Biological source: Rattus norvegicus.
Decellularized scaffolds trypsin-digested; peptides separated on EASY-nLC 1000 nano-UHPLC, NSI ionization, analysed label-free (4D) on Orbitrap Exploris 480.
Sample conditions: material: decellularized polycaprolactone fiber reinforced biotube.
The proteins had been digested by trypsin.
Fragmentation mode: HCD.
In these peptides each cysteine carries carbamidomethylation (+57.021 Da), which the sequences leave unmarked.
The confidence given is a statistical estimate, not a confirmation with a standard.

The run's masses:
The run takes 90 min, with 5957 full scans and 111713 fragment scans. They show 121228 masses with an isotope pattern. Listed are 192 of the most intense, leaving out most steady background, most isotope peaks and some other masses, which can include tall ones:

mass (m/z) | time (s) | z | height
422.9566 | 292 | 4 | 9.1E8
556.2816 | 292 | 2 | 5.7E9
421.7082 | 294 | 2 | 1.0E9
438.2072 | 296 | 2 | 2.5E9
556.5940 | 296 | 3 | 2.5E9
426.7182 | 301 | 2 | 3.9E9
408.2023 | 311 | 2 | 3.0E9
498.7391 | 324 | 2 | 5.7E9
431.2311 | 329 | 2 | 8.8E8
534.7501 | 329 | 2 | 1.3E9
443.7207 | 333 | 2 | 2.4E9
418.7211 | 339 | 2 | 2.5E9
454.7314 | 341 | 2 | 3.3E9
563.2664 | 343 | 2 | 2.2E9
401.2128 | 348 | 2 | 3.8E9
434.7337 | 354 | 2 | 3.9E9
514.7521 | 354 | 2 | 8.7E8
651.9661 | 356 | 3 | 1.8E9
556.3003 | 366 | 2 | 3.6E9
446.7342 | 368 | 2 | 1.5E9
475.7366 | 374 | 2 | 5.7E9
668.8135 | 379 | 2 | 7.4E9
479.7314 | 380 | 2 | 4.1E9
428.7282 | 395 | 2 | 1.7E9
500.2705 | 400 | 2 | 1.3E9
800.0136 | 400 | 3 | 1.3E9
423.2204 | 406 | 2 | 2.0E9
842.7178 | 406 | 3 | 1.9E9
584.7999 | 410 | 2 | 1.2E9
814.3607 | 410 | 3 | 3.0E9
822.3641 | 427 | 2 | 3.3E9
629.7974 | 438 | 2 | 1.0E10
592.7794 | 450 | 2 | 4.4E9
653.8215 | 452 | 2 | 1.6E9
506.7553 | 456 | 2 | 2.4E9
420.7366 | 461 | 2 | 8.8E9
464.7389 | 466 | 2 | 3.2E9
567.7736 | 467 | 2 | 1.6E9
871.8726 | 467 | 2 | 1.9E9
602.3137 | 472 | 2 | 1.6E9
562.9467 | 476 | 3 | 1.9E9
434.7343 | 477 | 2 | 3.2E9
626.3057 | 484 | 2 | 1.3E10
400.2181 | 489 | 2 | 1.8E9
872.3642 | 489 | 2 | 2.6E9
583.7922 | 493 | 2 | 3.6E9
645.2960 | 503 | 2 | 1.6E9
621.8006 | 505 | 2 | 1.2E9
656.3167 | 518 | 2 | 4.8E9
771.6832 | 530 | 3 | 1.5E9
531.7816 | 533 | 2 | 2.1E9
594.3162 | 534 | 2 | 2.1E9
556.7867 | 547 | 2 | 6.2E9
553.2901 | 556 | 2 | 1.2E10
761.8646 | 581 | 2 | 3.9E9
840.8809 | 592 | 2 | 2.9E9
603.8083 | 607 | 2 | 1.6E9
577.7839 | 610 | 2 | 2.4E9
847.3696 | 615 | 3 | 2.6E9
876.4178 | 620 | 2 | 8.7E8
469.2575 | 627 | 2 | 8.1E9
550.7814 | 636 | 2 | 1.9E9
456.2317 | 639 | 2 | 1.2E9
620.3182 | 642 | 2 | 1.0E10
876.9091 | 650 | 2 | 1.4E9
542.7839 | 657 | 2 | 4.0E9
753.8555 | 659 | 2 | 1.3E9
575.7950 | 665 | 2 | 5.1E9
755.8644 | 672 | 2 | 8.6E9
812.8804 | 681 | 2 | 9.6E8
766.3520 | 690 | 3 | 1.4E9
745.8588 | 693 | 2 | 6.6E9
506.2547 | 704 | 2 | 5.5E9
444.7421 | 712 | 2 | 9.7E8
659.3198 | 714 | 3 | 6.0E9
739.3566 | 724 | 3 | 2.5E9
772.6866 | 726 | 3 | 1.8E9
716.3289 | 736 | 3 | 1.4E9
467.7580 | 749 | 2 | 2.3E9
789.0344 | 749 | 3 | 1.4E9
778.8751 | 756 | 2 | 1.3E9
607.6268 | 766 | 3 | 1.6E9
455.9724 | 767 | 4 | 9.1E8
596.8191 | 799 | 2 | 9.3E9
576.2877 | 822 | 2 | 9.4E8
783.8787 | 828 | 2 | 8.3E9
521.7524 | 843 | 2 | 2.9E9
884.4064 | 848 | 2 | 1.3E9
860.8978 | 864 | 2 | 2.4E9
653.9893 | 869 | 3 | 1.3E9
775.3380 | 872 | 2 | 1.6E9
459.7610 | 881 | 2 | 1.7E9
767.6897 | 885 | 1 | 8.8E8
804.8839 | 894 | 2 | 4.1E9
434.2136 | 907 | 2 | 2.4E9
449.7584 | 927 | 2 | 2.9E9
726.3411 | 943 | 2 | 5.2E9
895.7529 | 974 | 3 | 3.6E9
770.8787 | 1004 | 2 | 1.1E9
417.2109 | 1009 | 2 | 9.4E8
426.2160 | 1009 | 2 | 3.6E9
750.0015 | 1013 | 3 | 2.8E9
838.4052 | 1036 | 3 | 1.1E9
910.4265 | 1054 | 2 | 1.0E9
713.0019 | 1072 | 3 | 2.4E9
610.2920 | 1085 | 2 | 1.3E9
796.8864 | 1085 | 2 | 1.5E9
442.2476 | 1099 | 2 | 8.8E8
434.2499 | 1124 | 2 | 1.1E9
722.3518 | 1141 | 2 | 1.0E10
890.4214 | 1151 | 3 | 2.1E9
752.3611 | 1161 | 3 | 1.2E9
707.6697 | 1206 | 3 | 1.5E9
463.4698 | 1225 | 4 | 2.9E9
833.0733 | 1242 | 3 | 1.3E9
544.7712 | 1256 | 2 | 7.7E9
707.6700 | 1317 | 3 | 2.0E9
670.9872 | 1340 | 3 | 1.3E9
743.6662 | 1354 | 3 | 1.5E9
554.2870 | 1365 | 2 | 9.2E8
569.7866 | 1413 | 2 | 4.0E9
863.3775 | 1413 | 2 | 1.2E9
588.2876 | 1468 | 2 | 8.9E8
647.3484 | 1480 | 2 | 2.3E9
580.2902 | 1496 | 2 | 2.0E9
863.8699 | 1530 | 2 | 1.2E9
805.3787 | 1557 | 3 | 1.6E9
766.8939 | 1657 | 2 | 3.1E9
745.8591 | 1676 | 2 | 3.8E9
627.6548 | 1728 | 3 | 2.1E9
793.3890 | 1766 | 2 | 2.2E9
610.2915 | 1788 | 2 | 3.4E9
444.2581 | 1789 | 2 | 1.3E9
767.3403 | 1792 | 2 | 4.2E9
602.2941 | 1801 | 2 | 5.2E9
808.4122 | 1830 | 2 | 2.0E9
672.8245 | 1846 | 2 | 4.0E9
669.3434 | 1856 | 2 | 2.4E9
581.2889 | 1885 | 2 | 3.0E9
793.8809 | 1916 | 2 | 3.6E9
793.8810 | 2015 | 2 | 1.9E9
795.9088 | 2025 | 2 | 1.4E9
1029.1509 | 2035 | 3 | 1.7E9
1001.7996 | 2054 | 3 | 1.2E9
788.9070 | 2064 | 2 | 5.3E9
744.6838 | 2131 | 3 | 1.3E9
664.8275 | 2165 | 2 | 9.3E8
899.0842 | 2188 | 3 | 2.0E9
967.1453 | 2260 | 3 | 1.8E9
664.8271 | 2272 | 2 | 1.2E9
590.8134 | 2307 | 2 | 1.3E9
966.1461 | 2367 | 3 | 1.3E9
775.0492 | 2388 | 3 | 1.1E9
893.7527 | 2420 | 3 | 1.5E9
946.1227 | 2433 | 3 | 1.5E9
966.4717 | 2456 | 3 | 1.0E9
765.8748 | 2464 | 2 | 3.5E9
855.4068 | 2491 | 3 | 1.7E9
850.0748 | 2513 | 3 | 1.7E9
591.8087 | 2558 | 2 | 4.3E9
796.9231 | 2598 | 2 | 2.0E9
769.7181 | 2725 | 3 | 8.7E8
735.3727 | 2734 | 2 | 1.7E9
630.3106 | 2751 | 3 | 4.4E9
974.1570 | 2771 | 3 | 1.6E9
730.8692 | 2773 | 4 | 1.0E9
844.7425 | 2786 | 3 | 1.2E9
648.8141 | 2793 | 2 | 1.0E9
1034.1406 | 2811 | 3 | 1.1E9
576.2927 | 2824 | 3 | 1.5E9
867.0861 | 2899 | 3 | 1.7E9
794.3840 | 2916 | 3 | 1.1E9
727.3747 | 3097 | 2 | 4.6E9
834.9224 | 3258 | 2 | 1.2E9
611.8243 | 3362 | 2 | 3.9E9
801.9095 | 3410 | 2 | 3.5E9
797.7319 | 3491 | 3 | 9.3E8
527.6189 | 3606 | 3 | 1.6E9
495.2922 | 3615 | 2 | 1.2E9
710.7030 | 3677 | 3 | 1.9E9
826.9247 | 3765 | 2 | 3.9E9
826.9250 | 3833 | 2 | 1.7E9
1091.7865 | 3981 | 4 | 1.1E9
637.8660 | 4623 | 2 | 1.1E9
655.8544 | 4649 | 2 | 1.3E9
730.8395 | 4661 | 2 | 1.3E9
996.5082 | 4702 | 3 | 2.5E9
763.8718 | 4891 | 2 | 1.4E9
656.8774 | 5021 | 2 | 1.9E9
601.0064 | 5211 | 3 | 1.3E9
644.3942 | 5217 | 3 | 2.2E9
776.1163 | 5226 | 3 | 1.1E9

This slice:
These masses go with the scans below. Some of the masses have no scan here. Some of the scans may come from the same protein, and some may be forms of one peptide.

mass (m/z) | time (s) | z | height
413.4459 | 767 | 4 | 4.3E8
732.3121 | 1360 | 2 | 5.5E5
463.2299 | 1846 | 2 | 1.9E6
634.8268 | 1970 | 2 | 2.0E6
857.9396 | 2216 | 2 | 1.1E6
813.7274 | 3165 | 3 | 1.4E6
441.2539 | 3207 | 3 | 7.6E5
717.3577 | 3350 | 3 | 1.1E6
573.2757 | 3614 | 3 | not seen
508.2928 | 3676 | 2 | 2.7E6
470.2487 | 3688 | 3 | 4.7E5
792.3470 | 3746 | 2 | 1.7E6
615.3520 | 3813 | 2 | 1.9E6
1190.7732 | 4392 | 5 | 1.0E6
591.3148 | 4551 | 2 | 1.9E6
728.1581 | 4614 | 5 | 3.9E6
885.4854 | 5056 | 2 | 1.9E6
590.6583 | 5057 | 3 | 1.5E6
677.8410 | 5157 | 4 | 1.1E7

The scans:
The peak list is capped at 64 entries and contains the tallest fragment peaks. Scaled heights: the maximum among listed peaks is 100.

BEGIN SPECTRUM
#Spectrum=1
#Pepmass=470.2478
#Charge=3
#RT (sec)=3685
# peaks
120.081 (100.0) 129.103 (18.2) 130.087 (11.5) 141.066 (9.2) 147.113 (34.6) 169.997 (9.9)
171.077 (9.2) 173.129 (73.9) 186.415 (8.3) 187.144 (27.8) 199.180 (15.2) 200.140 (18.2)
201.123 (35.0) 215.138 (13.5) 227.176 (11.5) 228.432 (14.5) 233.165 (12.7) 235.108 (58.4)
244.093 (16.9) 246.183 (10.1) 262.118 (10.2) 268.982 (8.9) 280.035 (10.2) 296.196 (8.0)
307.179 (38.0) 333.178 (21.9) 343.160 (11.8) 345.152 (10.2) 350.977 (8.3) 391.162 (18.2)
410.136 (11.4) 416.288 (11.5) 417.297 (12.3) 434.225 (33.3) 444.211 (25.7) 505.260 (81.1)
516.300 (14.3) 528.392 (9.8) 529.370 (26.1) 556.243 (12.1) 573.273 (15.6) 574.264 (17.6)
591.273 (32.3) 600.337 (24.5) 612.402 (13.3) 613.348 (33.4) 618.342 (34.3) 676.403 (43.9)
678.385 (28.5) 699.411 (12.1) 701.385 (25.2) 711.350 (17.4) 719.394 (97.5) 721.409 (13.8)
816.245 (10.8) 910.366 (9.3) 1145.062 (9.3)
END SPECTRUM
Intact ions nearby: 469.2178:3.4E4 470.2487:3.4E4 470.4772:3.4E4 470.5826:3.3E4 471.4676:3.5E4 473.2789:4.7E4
Putative peptide: TVENFVTLATGEK, very high
Fragment assignments:
120.081  F immonium
129.103  y1-H2O
130.087  y1-NH3
147.113  y1
173.129  a2
187.144  int TL-CO
201.123  b2
215.138  int TL
244.093  int EN
262.118  int NF
333.178  y3
343.160  int VEN
391.162  int ENF
434.225  y4
444.211  b4
505.260  y5
573.273  b5-H2O
591.273  b5
600.337  y6-H2O
618.342  y6
701.385  y7-H2O
719.394  y7

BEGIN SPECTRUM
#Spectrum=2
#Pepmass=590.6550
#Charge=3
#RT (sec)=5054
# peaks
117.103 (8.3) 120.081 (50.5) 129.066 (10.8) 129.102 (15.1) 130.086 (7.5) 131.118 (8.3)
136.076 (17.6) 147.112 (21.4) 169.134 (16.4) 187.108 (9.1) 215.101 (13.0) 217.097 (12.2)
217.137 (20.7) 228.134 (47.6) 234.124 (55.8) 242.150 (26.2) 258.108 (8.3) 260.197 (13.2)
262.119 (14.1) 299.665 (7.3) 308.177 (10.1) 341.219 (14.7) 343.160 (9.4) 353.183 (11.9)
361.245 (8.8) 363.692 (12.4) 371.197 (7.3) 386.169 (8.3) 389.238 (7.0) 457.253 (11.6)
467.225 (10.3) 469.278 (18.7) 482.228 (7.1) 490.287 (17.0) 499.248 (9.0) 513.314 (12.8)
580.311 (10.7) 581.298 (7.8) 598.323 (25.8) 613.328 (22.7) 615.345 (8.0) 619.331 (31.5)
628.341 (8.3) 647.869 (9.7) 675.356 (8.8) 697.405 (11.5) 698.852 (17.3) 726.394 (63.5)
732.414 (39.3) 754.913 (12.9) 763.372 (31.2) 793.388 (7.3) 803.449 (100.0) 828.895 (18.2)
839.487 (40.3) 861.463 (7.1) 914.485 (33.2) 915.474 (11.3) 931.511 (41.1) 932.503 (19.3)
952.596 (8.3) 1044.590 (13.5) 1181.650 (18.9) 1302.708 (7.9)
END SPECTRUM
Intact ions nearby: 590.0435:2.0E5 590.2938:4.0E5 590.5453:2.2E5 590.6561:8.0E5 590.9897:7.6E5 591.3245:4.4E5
Putative peptide: VQLQEQLQALEETLK, high
Fragment assignments:
129.102  y1-H2O
130.086  y1-NH3
147.112  y1
228.134  b2
260.197  y2
341.219  b3
361.245  y3
386.169  int QEQ
457.253  y8-H2O(2+)
469.278  b4
490.287  y4
499.248  int QLQE
580.311  b5-H2O
581.298  b5-NH3
598.323  b5
619.331  y5
732.414  y6
803.449  y7
914.485  y8-NH3
931.511  y8
1044.590  y9

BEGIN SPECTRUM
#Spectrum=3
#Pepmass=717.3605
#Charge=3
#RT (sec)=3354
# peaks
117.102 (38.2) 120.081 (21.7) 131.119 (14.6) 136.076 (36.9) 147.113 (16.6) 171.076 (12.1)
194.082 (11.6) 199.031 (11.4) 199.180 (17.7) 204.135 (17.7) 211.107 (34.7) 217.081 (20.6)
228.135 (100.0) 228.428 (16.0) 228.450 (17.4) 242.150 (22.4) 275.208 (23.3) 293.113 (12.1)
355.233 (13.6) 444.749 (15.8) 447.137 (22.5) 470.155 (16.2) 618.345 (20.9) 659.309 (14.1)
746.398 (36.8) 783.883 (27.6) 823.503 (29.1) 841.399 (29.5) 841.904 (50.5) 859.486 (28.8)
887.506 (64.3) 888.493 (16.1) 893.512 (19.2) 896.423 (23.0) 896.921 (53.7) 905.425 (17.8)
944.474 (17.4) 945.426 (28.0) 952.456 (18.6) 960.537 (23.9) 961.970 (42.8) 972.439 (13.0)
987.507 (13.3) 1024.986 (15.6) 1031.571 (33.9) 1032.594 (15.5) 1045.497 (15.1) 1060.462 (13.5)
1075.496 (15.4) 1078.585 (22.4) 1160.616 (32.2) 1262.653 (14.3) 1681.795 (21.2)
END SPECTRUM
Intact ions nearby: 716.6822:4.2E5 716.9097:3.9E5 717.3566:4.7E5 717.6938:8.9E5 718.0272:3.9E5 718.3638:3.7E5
Putative peptide: VQLQN[Deamidated]GDAYEATIQDIDKK, very high
Fragment assignments:
136.076  Y immonium
147.113  y1
211.107  b2-NH3
228.135  b2
242.150  int QL
275.208  y2
293.113  int YE
618.345  y5
746.398  y6
783.883  y14(2+)
841.399  y15(2+)
841.904  y15(2+) M+1
859.486  y7
896.423  y16-H2O(2+)
896.921  y16-NH3(2+)
905.425  y16(2+)
960.537  y8
961.970  y17(2+)
972.439  b9-H2O
1031.571  y9
1160.616  y10
1681.795  y15

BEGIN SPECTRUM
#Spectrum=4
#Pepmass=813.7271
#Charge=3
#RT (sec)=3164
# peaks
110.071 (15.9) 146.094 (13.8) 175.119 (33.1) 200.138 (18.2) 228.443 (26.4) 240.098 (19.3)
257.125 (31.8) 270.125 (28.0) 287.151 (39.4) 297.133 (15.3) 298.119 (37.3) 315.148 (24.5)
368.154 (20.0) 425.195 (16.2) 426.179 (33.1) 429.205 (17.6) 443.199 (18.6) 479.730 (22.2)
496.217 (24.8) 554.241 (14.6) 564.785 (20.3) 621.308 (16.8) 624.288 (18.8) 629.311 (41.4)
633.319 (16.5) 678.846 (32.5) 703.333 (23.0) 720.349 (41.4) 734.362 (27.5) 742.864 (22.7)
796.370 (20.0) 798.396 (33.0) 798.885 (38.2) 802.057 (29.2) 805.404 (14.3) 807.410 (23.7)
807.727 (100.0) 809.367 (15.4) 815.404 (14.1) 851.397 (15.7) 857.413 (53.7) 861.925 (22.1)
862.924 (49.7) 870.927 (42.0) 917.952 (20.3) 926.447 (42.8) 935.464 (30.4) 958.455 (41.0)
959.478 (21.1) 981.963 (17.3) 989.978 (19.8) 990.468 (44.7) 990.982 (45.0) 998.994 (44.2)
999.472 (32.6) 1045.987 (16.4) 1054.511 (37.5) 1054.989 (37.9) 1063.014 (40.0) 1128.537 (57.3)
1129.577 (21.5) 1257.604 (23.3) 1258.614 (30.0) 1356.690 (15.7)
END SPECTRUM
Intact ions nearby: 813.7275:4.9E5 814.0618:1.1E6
Putative peptide: QWQQQQQQVEGLTHSLESER, very high
Fragment assignments:
110.071  H immonium
175.119  y1
257.125  int QQ
287.151  a2
297.133  b2-H2O
298.119  b2-NH3
315.148  b2
425.195  b3-H2O
426.179  b3-NH3
429.205  y7(2+)
443.199  b3
479.730  y8(2+)
554.241  b4-NH3
564.785  y10(2+)
629.311  y11(2+)
633.319  y5
678.846  y12(2+)
703.333  y6-NH3
720.349  y6
734.362  y13-NH3(2+)
742.864  y13(2+)
798.396  y14-NH3(2+)
807.727  precursor-H2O(3+)
809.367  b6-H2O
851.397  b14-H2O(2+)
857.413  y7
861.925  y15-H2O(2+)
870.927  y15(2+)
926.447  y16-NH3(2+)
958.455  y8
989.978  y17-H2O(2+)
990.468  y17-NH3(2+)
998.994  y17(2+)
1054.511  y9-NH3
1063.014  y18(2+)
1257.604  y11
1258.614  y11 M+1
1356.690  y12

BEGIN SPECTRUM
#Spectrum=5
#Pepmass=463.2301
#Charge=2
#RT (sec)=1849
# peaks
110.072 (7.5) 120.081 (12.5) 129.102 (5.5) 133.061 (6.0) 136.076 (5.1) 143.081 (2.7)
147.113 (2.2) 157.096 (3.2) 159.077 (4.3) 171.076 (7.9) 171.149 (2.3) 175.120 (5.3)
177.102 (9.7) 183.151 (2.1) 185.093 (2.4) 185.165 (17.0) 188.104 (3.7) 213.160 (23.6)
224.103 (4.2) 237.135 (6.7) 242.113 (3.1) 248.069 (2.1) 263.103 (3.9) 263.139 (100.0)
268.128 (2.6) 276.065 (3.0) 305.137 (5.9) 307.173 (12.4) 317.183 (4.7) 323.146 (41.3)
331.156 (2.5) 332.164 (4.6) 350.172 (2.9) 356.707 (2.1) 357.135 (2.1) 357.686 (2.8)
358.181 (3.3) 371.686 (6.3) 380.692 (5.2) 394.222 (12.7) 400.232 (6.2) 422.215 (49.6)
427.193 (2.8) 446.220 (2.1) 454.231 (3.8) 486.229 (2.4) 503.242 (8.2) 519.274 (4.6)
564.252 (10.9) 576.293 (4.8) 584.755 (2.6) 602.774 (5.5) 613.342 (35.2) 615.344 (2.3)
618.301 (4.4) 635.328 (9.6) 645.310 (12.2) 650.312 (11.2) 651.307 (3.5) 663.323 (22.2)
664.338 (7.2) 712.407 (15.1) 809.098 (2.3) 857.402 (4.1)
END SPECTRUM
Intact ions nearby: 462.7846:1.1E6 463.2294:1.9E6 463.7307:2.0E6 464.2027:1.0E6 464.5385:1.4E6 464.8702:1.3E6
Putative peptide: VYSGWWK, high
Fragment assignments:
129.102  y1-H2O
136.076  Y immonium
147.113  y1
263.139  b2
332.164  y5(2+)
350.172  b3
454.231  precursor-H2O(2+)
519.274  y3
576.293  y4
645.310  y5-H2O
663.323  y5

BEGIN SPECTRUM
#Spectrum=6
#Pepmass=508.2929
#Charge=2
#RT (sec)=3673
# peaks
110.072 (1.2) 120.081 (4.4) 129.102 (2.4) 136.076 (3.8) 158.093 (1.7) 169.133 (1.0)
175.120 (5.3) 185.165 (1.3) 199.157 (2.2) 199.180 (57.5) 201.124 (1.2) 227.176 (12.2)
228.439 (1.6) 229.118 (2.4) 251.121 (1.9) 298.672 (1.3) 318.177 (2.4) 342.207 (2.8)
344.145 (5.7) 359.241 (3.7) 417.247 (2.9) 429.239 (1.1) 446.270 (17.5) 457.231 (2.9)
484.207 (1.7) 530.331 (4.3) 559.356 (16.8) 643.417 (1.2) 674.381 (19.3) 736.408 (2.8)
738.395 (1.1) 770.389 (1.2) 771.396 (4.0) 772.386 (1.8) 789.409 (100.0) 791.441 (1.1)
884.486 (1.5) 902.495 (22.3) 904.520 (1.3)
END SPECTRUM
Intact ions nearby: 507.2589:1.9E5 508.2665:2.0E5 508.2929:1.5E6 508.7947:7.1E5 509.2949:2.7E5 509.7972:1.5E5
Putative peptide: LLDDLSALR, very high
Fragment assignments:
158.093  y1-NH3
175.120  y1
199.180  a2
201.124  int LS
227.176  b2
229.118  int LD
342.207  b3
344.145  int LDD
359.241  y3
429.239  y4-NH3
446.270  y4
457.231  b4
559.356  y5
674.381  y6
771.396  y7-H2O
772.386  y7-NH3
789.409  y7
884.486  y8-H2O
902.495  y8

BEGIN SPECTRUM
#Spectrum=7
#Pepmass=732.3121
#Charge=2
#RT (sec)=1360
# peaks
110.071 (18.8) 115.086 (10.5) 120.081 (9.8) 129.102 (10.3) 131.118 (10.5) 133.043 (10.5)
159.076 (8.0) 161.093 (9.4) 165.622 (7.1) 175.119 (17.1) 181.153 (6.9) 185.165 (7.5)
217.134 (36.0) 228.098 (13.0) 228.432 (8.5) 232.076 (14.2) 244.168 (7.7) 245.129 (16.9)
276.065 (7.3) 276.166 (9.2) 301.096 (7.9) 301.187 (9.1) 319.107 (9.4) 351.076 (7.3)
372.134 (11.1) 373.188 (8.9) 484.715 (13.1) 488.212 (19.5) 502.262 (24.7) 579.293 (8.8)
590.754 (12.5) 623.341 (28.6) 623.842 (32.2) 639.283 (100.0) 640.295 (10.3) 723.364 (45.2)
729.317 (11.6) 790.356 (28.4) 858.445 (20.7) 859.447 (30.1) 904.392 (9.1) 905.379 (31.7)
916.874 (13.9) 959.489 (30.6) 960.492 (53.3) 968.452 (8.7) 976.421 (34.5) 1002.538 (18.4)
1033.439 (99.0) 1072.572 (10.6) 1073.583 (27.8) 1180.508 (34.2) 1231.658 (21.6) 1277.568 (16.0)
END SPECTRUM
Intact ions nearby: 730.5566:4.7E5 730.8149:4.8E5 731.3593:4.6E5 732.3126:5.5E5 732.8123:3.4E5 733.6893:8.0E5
Putative peptide: ADPFGADCQPETR, moderate
Fragment assignments:
120.081  F immonium
133.043  C(cam) immonium
159.076  a2
175.119  y1
217.134  int PF-CO
245.129  int PF
276.065  int DC
276.166  y2
373.188  int PFGA
488.212  b5
502.262  y4
590.754  y10(2+)
639.283  y11(2+)
790.356  y6
905.379  y7
976.421  y8
1033.439  y9
1180.508  y10
1277.568  y11

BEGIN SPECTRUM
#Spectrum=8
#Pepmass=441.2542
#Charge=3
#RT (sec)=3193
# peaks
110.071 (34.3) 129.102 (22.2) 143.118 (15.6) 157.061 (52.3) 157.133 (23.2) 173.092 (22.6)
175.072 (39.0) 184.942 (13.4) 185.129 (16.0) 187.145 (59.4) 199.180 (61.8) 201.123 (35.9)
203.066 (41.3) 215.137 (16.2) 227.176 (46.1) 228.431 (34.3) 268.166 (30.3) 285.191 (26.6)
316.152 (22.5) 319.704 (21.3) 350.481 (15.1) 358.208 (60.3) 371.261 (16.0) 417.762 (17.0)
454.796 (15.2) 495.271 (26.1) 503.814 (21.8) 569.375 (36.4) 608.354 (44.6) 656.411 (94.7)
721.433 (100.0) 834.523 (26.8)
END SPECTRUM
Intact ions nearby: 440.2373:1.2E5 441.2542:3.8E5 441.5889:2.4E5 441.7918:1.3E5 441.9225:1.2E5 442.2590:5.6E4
Putative peptide: SDIATILIHPNK, very high
Fragment assignments:
110.071  H immonium
129.102  y1-H2O
175.072  a2
203.066  b2
316.152  b3
358.208  y3
417.762  y7(2+)
495.271  y4
503.814  y9(2+)
608.354  y5
721.433  y6
834.523  y7

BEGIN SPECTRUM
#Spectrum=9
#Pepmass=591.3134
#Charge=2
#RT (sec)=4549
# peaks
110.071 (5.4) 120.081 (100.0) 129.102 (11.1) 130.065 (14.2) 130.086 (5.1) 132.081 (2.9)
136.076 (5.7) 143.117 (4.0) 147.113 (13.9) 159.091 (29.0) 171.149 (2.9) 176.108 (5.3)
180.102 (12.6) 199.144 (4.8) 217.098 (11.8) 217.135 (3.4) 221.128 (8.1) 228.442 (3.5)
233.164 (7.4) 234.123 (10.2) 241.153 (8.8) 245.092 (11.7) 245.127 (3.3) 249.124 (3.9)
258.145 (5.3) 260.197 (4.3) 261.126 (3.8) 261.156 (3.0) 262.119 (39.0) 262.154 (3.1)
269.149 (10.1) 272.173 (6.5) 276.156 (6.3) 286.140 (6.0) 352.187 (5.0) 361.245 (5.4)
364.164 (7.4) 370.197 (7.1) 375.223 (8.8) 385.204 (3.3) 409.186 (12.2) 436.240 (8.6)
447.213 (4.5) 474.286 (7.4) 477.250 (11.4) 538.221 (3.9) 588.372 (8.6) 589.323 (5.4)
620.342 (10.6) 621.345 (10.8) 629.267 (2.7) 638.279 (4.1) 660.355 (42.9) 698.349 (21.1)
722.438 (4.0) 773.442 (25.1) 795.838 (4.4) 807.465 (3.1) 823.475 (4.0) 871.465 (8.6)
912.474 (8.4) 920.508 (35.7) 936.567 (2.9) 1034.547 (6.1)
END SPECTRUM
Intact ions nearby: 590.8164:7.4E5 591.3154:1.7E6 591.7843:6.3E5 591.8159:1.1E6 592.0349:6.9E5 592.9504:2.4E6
Putative peptide: FNFIADVVEK, very high
Fragment assignments:
120.081  F immonium
129.102  y1-H2O
130.086  y1-NH3
147.113  y1
171.149  int VV-CO
199.144  int VV
234.123  a2
245.092  b2-NH3
258.145  y2-H2O
262.119  b2
276.156  y2
286.140  int ADV
375.223  y3
409.186  b3
474.286  y4
589.323  y5
660.355  y6
773.442  y7
920.508  y8
1034.547  y9

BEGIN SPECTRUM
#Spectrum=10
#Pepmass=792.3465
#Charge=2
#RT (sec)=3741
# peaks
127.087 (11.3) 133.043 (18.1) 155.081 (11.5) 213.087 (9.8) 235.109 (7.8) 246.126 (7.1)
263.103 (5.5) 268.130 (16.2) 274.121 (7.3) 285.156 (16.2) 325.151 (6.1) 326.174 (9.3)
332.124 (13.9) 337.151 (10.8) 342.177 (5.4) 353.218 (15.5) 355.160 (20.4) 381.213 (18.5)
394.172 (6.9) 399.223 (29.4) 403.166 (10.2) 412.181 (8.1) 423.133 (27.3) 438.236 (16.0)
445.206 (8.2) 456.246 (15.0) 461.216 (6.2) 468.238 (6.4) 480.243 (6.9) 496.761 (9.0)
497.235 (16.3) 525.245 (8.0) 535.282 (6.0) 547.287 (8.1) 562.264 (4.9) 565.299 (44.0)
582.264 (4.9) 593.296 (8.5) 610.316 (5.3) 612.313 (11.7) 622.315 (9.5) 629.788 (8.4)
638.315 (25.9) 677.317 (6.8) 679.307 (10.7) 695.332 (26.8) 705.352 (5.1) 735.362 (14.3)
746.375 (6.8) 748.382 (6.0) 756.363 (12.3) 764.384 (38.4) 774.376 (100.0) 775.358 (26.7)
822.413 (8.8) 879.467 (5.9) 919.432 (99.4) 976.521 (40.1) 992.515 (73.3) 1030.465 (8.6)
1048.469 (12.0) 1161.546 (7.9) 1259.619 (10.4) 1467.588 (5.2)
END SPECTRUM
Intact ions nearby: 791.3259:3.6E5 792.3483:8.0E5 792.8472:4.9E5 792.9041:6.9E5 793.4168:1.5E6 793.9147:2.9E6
Putative peptide: no confident match

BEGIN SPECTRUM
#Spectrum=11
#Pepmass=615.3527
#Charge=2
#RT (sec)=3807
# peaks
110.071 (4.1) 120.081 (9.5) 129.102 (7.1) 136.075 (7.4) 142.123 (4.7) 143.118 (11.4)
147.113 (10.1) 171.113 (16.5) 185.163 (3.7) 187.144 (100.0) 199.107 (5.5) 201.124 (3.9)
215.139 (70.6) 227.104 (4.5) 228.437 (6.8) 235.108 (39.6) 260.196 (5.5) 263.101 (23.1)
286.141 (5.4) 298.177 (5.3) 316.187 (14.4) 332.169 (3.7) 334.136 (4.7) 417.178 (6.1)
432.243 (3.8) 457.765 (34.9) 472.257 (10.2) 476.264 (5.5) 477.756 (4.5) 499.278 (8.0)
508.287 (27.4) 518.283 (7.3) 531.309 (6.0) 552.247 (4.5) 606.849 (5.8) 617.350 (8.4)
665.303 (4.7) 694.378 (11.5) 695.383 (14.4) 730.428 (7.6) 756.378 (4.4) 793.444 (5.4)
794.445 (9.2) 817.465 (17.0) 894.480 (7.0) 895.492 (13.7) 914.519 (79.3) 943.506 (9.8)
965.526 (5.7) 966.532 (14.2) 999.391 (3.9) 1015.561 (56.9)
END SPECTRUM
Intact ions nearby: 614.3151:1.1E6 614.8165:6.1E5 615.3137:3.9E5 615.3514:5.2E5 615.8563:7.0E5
Putative peptide: TITPSLVEELK, very high
Fragment assignments:
129.102  y1-H2O
147.113  y1
171.113  int TP-CO
187.144  a2
199.107  int TP
201.124  int SL
215.139  b2
260.196  y2
286.141  int TPS
298.177  b3-H2O
316.187  b3
457.765  y8(2+)
499.278  y9-H2O(2+)
508.287  y9(2+)
518.283  y4
617.350  y5
730.428  y6
817.465  y7
914.519  y8
1015.561  y9
Another precursor seems to contribute: DFATVYVDAVK (2+, m/z 614.32): b2 263.101, y4 432.243, y6 694.378, y7 793.444, y9 965.526

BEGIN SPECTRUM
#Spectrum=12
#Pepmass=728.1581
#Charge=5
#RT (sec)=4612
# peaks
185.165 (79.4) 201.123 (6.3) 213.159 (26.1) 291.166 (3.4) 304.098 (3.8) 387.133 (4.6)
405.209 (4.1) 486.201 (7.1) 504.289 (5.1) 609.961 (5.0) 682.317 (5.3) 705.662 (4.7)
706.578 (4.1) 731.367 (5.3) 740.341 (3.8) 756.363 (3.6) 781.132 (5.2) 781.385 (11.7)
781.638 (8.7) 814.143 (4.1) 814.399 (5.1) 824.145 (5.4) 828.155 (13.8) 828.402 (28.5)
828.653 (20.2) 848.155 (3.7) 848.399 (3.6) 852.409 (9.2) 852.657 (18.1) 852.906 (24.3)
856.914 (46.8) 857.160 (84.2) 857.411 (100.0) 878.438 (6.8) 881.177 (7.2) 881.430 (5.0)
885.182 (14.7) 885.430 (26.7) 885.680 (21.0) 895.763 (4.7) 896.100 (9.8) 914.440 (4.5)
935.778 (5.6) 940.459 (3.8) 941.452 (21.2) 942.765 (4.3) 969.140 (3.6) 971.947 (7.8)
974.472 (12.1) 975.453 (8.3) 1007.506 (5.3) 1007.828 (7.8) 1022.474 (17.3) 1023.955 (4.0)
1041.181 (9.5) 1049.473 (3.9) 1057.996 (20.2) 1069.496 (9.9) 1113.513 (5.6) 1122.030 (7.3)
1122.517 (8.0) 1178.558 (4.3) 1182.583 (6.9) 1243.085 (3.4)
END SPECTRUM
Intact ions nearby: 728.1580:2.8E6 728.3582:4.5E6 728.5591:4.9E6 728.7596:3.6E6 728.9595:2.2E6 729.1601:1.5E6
Putative peptide: VLDGMTVVHSIELQATDDHDRPLTDCTIVNSGK, very high
Fragment assignments:
185.165  a2
213.159  b2
291.166  y3
304.098  int DGM
405.209  y4
609.961  y16(3+)
705.662  y19(3+)
856.914  y15(2+)
878.438  y8
895.763  y24(3+)
896.100  y24(3+) M+1
914.440  y16(2+)
941.452  y25(3+)
971.947  y17(2+)
974.472  y26(3+)
975.453  y9-H2O
1022.474  y18(2+)
1041.181  y28(3+)
1049.473  y19-NH3(2+)
1057.996  y19(2+)
1113.513  y20-NH3(2+)
1122.030  y20(2+)
1178.558  y21(2+)
1243.085  y22(2+)

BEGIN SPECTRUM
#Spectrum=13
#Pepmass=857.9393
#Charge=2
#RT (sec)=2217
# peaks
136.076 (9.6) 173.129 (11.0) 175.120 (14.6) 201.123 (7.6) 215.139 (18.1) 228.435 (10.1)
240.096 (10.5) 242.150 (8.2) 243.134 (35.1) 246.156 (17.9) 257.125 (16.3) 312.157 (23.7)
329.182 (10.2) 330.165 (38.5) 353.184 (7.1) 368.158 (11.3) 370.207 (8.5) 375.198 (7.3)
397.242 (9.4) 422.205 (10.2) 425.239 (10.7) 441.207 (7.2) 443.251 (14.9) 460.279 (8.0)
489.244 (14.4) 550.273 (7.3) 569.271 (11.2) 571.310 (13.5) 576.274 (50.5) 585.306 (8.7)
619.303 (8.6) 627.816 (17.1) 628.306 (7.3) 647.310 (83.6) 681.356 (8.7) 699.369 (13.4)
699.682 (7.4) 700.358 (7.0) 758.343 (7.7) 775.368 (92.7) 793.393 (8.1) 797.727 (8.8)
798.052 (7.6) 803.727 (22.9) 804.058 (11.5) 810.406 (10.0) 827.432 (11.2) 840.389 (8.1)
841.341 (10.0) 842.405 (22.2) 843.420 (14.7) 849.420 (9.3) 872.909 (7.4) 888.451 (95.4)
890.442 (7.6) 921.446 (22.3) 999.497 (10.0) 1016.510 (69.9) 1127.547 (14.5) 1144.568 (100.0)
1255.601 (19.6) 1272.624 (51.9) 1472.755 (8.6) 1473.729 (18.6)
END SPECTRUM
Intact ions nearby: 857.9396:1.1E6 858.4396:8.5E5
Putative peptide: LESLQQQLQASNEAR, very high
Fragment assignments:
173.129  int SL-CO
175.120  y1
201.123  int SL
215.139  a2
242.150  int LQ
243.134  b2
246.156  y2
257.125  int QQ
312.157  b3-H2O
329.182  int SLQ
330.165  b3
370.207  int LQQ
375.198  y3
425.239  b4-H2O
443.251  b4
489.244  y4
571.310  b5
576.274  y5
627.816  y11-H2O(2+)
628.306  y11-NH3(2+)
647.310  y6
681.356  b6-H2O
699.369  b6
758.343  y7-NH3
775.368  y7
810.406  b7-NH3
827.432  b7
849.420  precursor-NH3(2+)
888.451  y8
999.497  y9-NH3
1016.510  y9
1127.547  y10-NH3
1144.568  y10
1255.601  y11-NH3
1272.624  y11
1472.755  y13

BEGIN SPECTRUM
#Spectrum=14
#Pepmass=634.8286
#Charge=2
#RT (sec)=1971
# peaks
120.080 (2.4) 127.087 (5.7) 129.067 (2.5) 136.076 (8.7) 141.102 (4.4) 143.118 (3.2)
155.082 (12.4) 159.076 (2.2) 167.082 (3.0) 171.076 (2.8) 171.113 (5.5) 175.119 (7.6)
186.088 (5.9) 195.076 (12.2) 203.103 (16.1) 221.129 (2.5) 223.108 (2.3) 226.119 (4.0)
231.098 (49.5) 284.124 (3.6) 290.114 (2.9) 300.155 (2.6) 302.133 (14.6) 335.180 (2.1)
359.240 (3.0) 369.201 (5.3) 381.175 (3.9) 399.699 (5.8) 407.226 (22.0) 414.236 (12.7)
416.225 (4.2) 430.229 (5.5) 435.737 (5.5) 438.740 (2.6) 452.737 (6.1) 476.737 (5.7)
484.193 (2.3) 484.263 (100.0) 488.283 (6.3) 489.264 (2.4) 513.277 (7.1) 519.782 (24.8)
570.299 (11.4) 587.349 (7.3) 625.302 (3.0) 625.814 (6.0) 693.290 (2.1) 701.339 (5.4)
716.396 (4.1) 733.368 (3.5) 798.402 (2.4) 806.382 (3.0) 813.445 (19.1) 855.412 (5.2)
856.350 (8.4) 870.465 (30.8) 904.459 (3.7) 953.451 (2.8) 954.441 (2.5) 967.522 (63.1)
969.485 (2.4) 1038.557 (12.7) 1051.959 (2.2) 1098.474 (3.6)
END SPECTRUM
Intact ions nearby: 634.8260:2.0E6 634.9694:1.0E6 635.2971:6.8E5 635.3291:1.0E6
Putative peptide: TEAPGPEVEALR, very high
Fragment assignments:
127.087  int PG-CO
155.082  int PG
175.119  y1
203.103  a2
226.119  int APG
231.098  b2
284.124  b3-H2O
302.133  b3
359.240  y3
381.175  b4-H2O
407.226  y7(2+)
435.737  y8(2+)
484.263  y9(2+)
488.283  y4
519.782  y10(2+)
587.349  y5
716.396  y6
813.445  y7
870.465  y8
967.522  y9
1038.557  y10
Another precursor seems to contribute: VAELYEEEMR (2+, m/z 634.79): b2 171.113, b3 300.155, y5 693.290, y6 856.350, y8 1098.474

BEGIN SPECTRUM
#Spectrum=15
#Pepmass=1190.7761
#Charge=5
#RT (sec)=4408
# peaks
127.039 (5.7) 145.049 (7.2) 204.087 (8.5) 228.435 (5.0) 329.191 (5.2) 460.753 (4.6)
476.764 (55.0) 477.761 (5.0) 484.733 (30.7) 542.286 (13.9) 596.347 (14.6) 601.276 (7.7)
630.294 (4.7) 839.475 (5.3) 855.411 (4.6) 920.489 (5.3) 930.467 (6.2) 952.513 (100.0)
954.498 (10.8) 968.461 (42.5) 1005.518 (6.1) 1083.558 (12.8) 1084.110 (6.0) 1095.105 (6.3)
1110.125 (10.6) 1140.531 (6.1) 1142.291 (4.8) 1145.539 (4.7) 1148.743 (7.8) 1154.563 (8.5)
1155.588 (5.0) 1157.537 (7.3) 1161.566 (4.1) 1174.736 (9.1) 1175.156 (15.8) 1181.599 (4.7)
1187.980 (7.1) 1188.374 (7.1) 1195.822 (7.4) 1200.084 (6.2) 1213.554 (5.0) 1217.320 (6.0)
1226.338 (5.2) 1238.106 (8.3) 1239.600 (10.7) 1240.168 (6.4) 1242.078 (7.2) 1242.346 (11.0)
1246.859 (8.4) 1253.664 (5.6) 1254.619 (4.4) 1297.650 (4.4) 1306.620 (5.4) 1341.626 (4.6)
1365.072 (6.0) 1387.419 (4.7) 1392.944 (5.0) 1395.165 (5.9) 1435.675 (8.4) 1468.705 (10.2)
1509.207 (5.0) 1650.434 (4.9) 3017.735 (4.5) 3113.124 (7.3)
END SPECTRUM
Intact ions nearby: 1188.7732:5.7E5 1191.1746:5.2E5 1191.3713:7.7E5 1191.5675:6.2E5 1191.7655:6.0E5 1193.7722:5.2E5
Putative peptide: unknown

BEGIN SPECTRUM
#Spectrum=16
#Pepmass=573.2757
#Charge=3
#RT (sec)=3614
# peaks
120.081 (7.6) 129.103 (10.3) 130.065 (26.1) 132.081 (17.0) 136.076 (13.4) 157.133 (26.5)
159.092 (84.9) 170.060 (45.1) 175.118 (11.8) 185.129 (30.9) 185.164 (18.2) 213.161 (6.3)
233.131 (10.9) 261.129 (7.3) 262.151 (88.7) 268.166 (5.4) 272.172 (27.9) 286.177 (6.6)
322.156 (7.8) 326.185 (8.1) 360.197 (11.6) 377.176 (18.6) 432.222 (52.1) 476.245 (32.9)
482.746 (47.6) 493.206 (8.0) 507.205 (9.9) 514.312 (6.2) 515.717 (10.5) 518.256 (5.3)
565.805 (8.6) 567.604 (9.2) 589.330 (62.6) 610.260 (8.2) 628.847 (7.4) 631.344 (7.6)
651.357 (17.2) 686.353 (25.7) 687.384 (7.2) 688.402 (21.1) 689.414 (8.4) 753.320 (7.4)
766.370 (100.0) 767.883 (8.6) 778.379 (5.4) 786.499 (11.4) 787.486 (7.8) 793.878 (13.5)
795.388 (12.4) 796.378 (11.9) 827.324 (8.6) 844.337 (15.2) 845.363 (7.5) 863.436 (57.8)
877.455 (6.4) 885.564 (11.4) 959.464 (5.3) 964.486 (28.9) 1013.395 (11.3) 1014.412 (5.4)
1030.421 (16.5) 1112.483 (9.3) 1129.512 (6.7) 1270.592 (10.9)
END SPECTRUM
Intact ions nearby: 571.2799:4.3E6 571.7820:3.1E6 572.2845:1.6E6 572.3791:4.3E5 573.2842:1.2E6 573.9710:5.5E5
Putative peptide: none found

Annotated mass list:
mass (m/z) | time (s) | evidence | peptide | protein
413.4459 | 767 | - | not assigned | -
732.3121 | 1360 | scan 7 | ADPFGADCQPETR (uncertain) | -
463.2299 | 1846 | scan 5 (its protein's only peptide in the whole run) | VYSGWWK | Morn3 (rests on one peptide)
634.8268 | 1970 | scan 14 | TEAPGPEVEALR | Numa1
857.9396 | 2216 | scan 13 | LESLQQQLQASNEAR | Numa1
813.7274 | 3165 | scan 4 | QWQQQQQQVEGLTHSLESER | Numa1
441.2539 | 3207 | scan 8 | SDIATILIHPNK | Htra3
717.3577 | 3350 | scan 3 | VQLQN[Deamidated]GDAYEATIQDIDKK | Htra3
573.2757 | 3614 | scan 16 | not assigned | -
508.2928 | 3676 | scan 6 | LLDDLSALR | Numa1
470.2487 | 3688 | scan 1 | TVENFVTLATGEK | Ppic
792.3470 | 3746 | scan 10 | not assigned | -
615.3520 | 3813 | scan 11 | TITPSLVEELK | Htra3
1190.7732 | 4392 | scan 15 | not assigned | -
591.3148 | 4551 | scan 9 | FNFIADVVEK | Htra3
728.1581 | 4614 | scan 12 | VLDGMTVVHSIELQATDDHDRPLTDCTIVNSGK | Ppic
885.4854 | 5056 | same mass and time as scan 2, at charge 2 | VQLQEQLQALEETLK | Numa1
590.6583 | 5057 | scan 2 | VQLQEQLQALEETLK | Numa1
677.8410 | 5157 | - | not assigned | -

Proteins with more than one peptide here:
- Scans 1 and 12: 2 peptides of Peptidyl-prolyl cis-trans isomerase (Ppic, A0A8I5ZN96). These scans cover residues 66-78 and 166-198 of its 212 residues.
- Scans 2, 4, 6, 13 and 14: 5 peptides of Nuclear mitotic apparatus protein 1 (Numa1, F1LW91). These scans cover residues 611-625, 692-706, 887-895, 1109-1120 and 1129-1148 of its 2106 residues.
- Scans 3, 8, 9 and 11: 4 peptides of Serine protease HTRA3 (Htra3, D3ZA76). These scans cover residues 146-155, 213-243 and 369-379 of its 459 residues.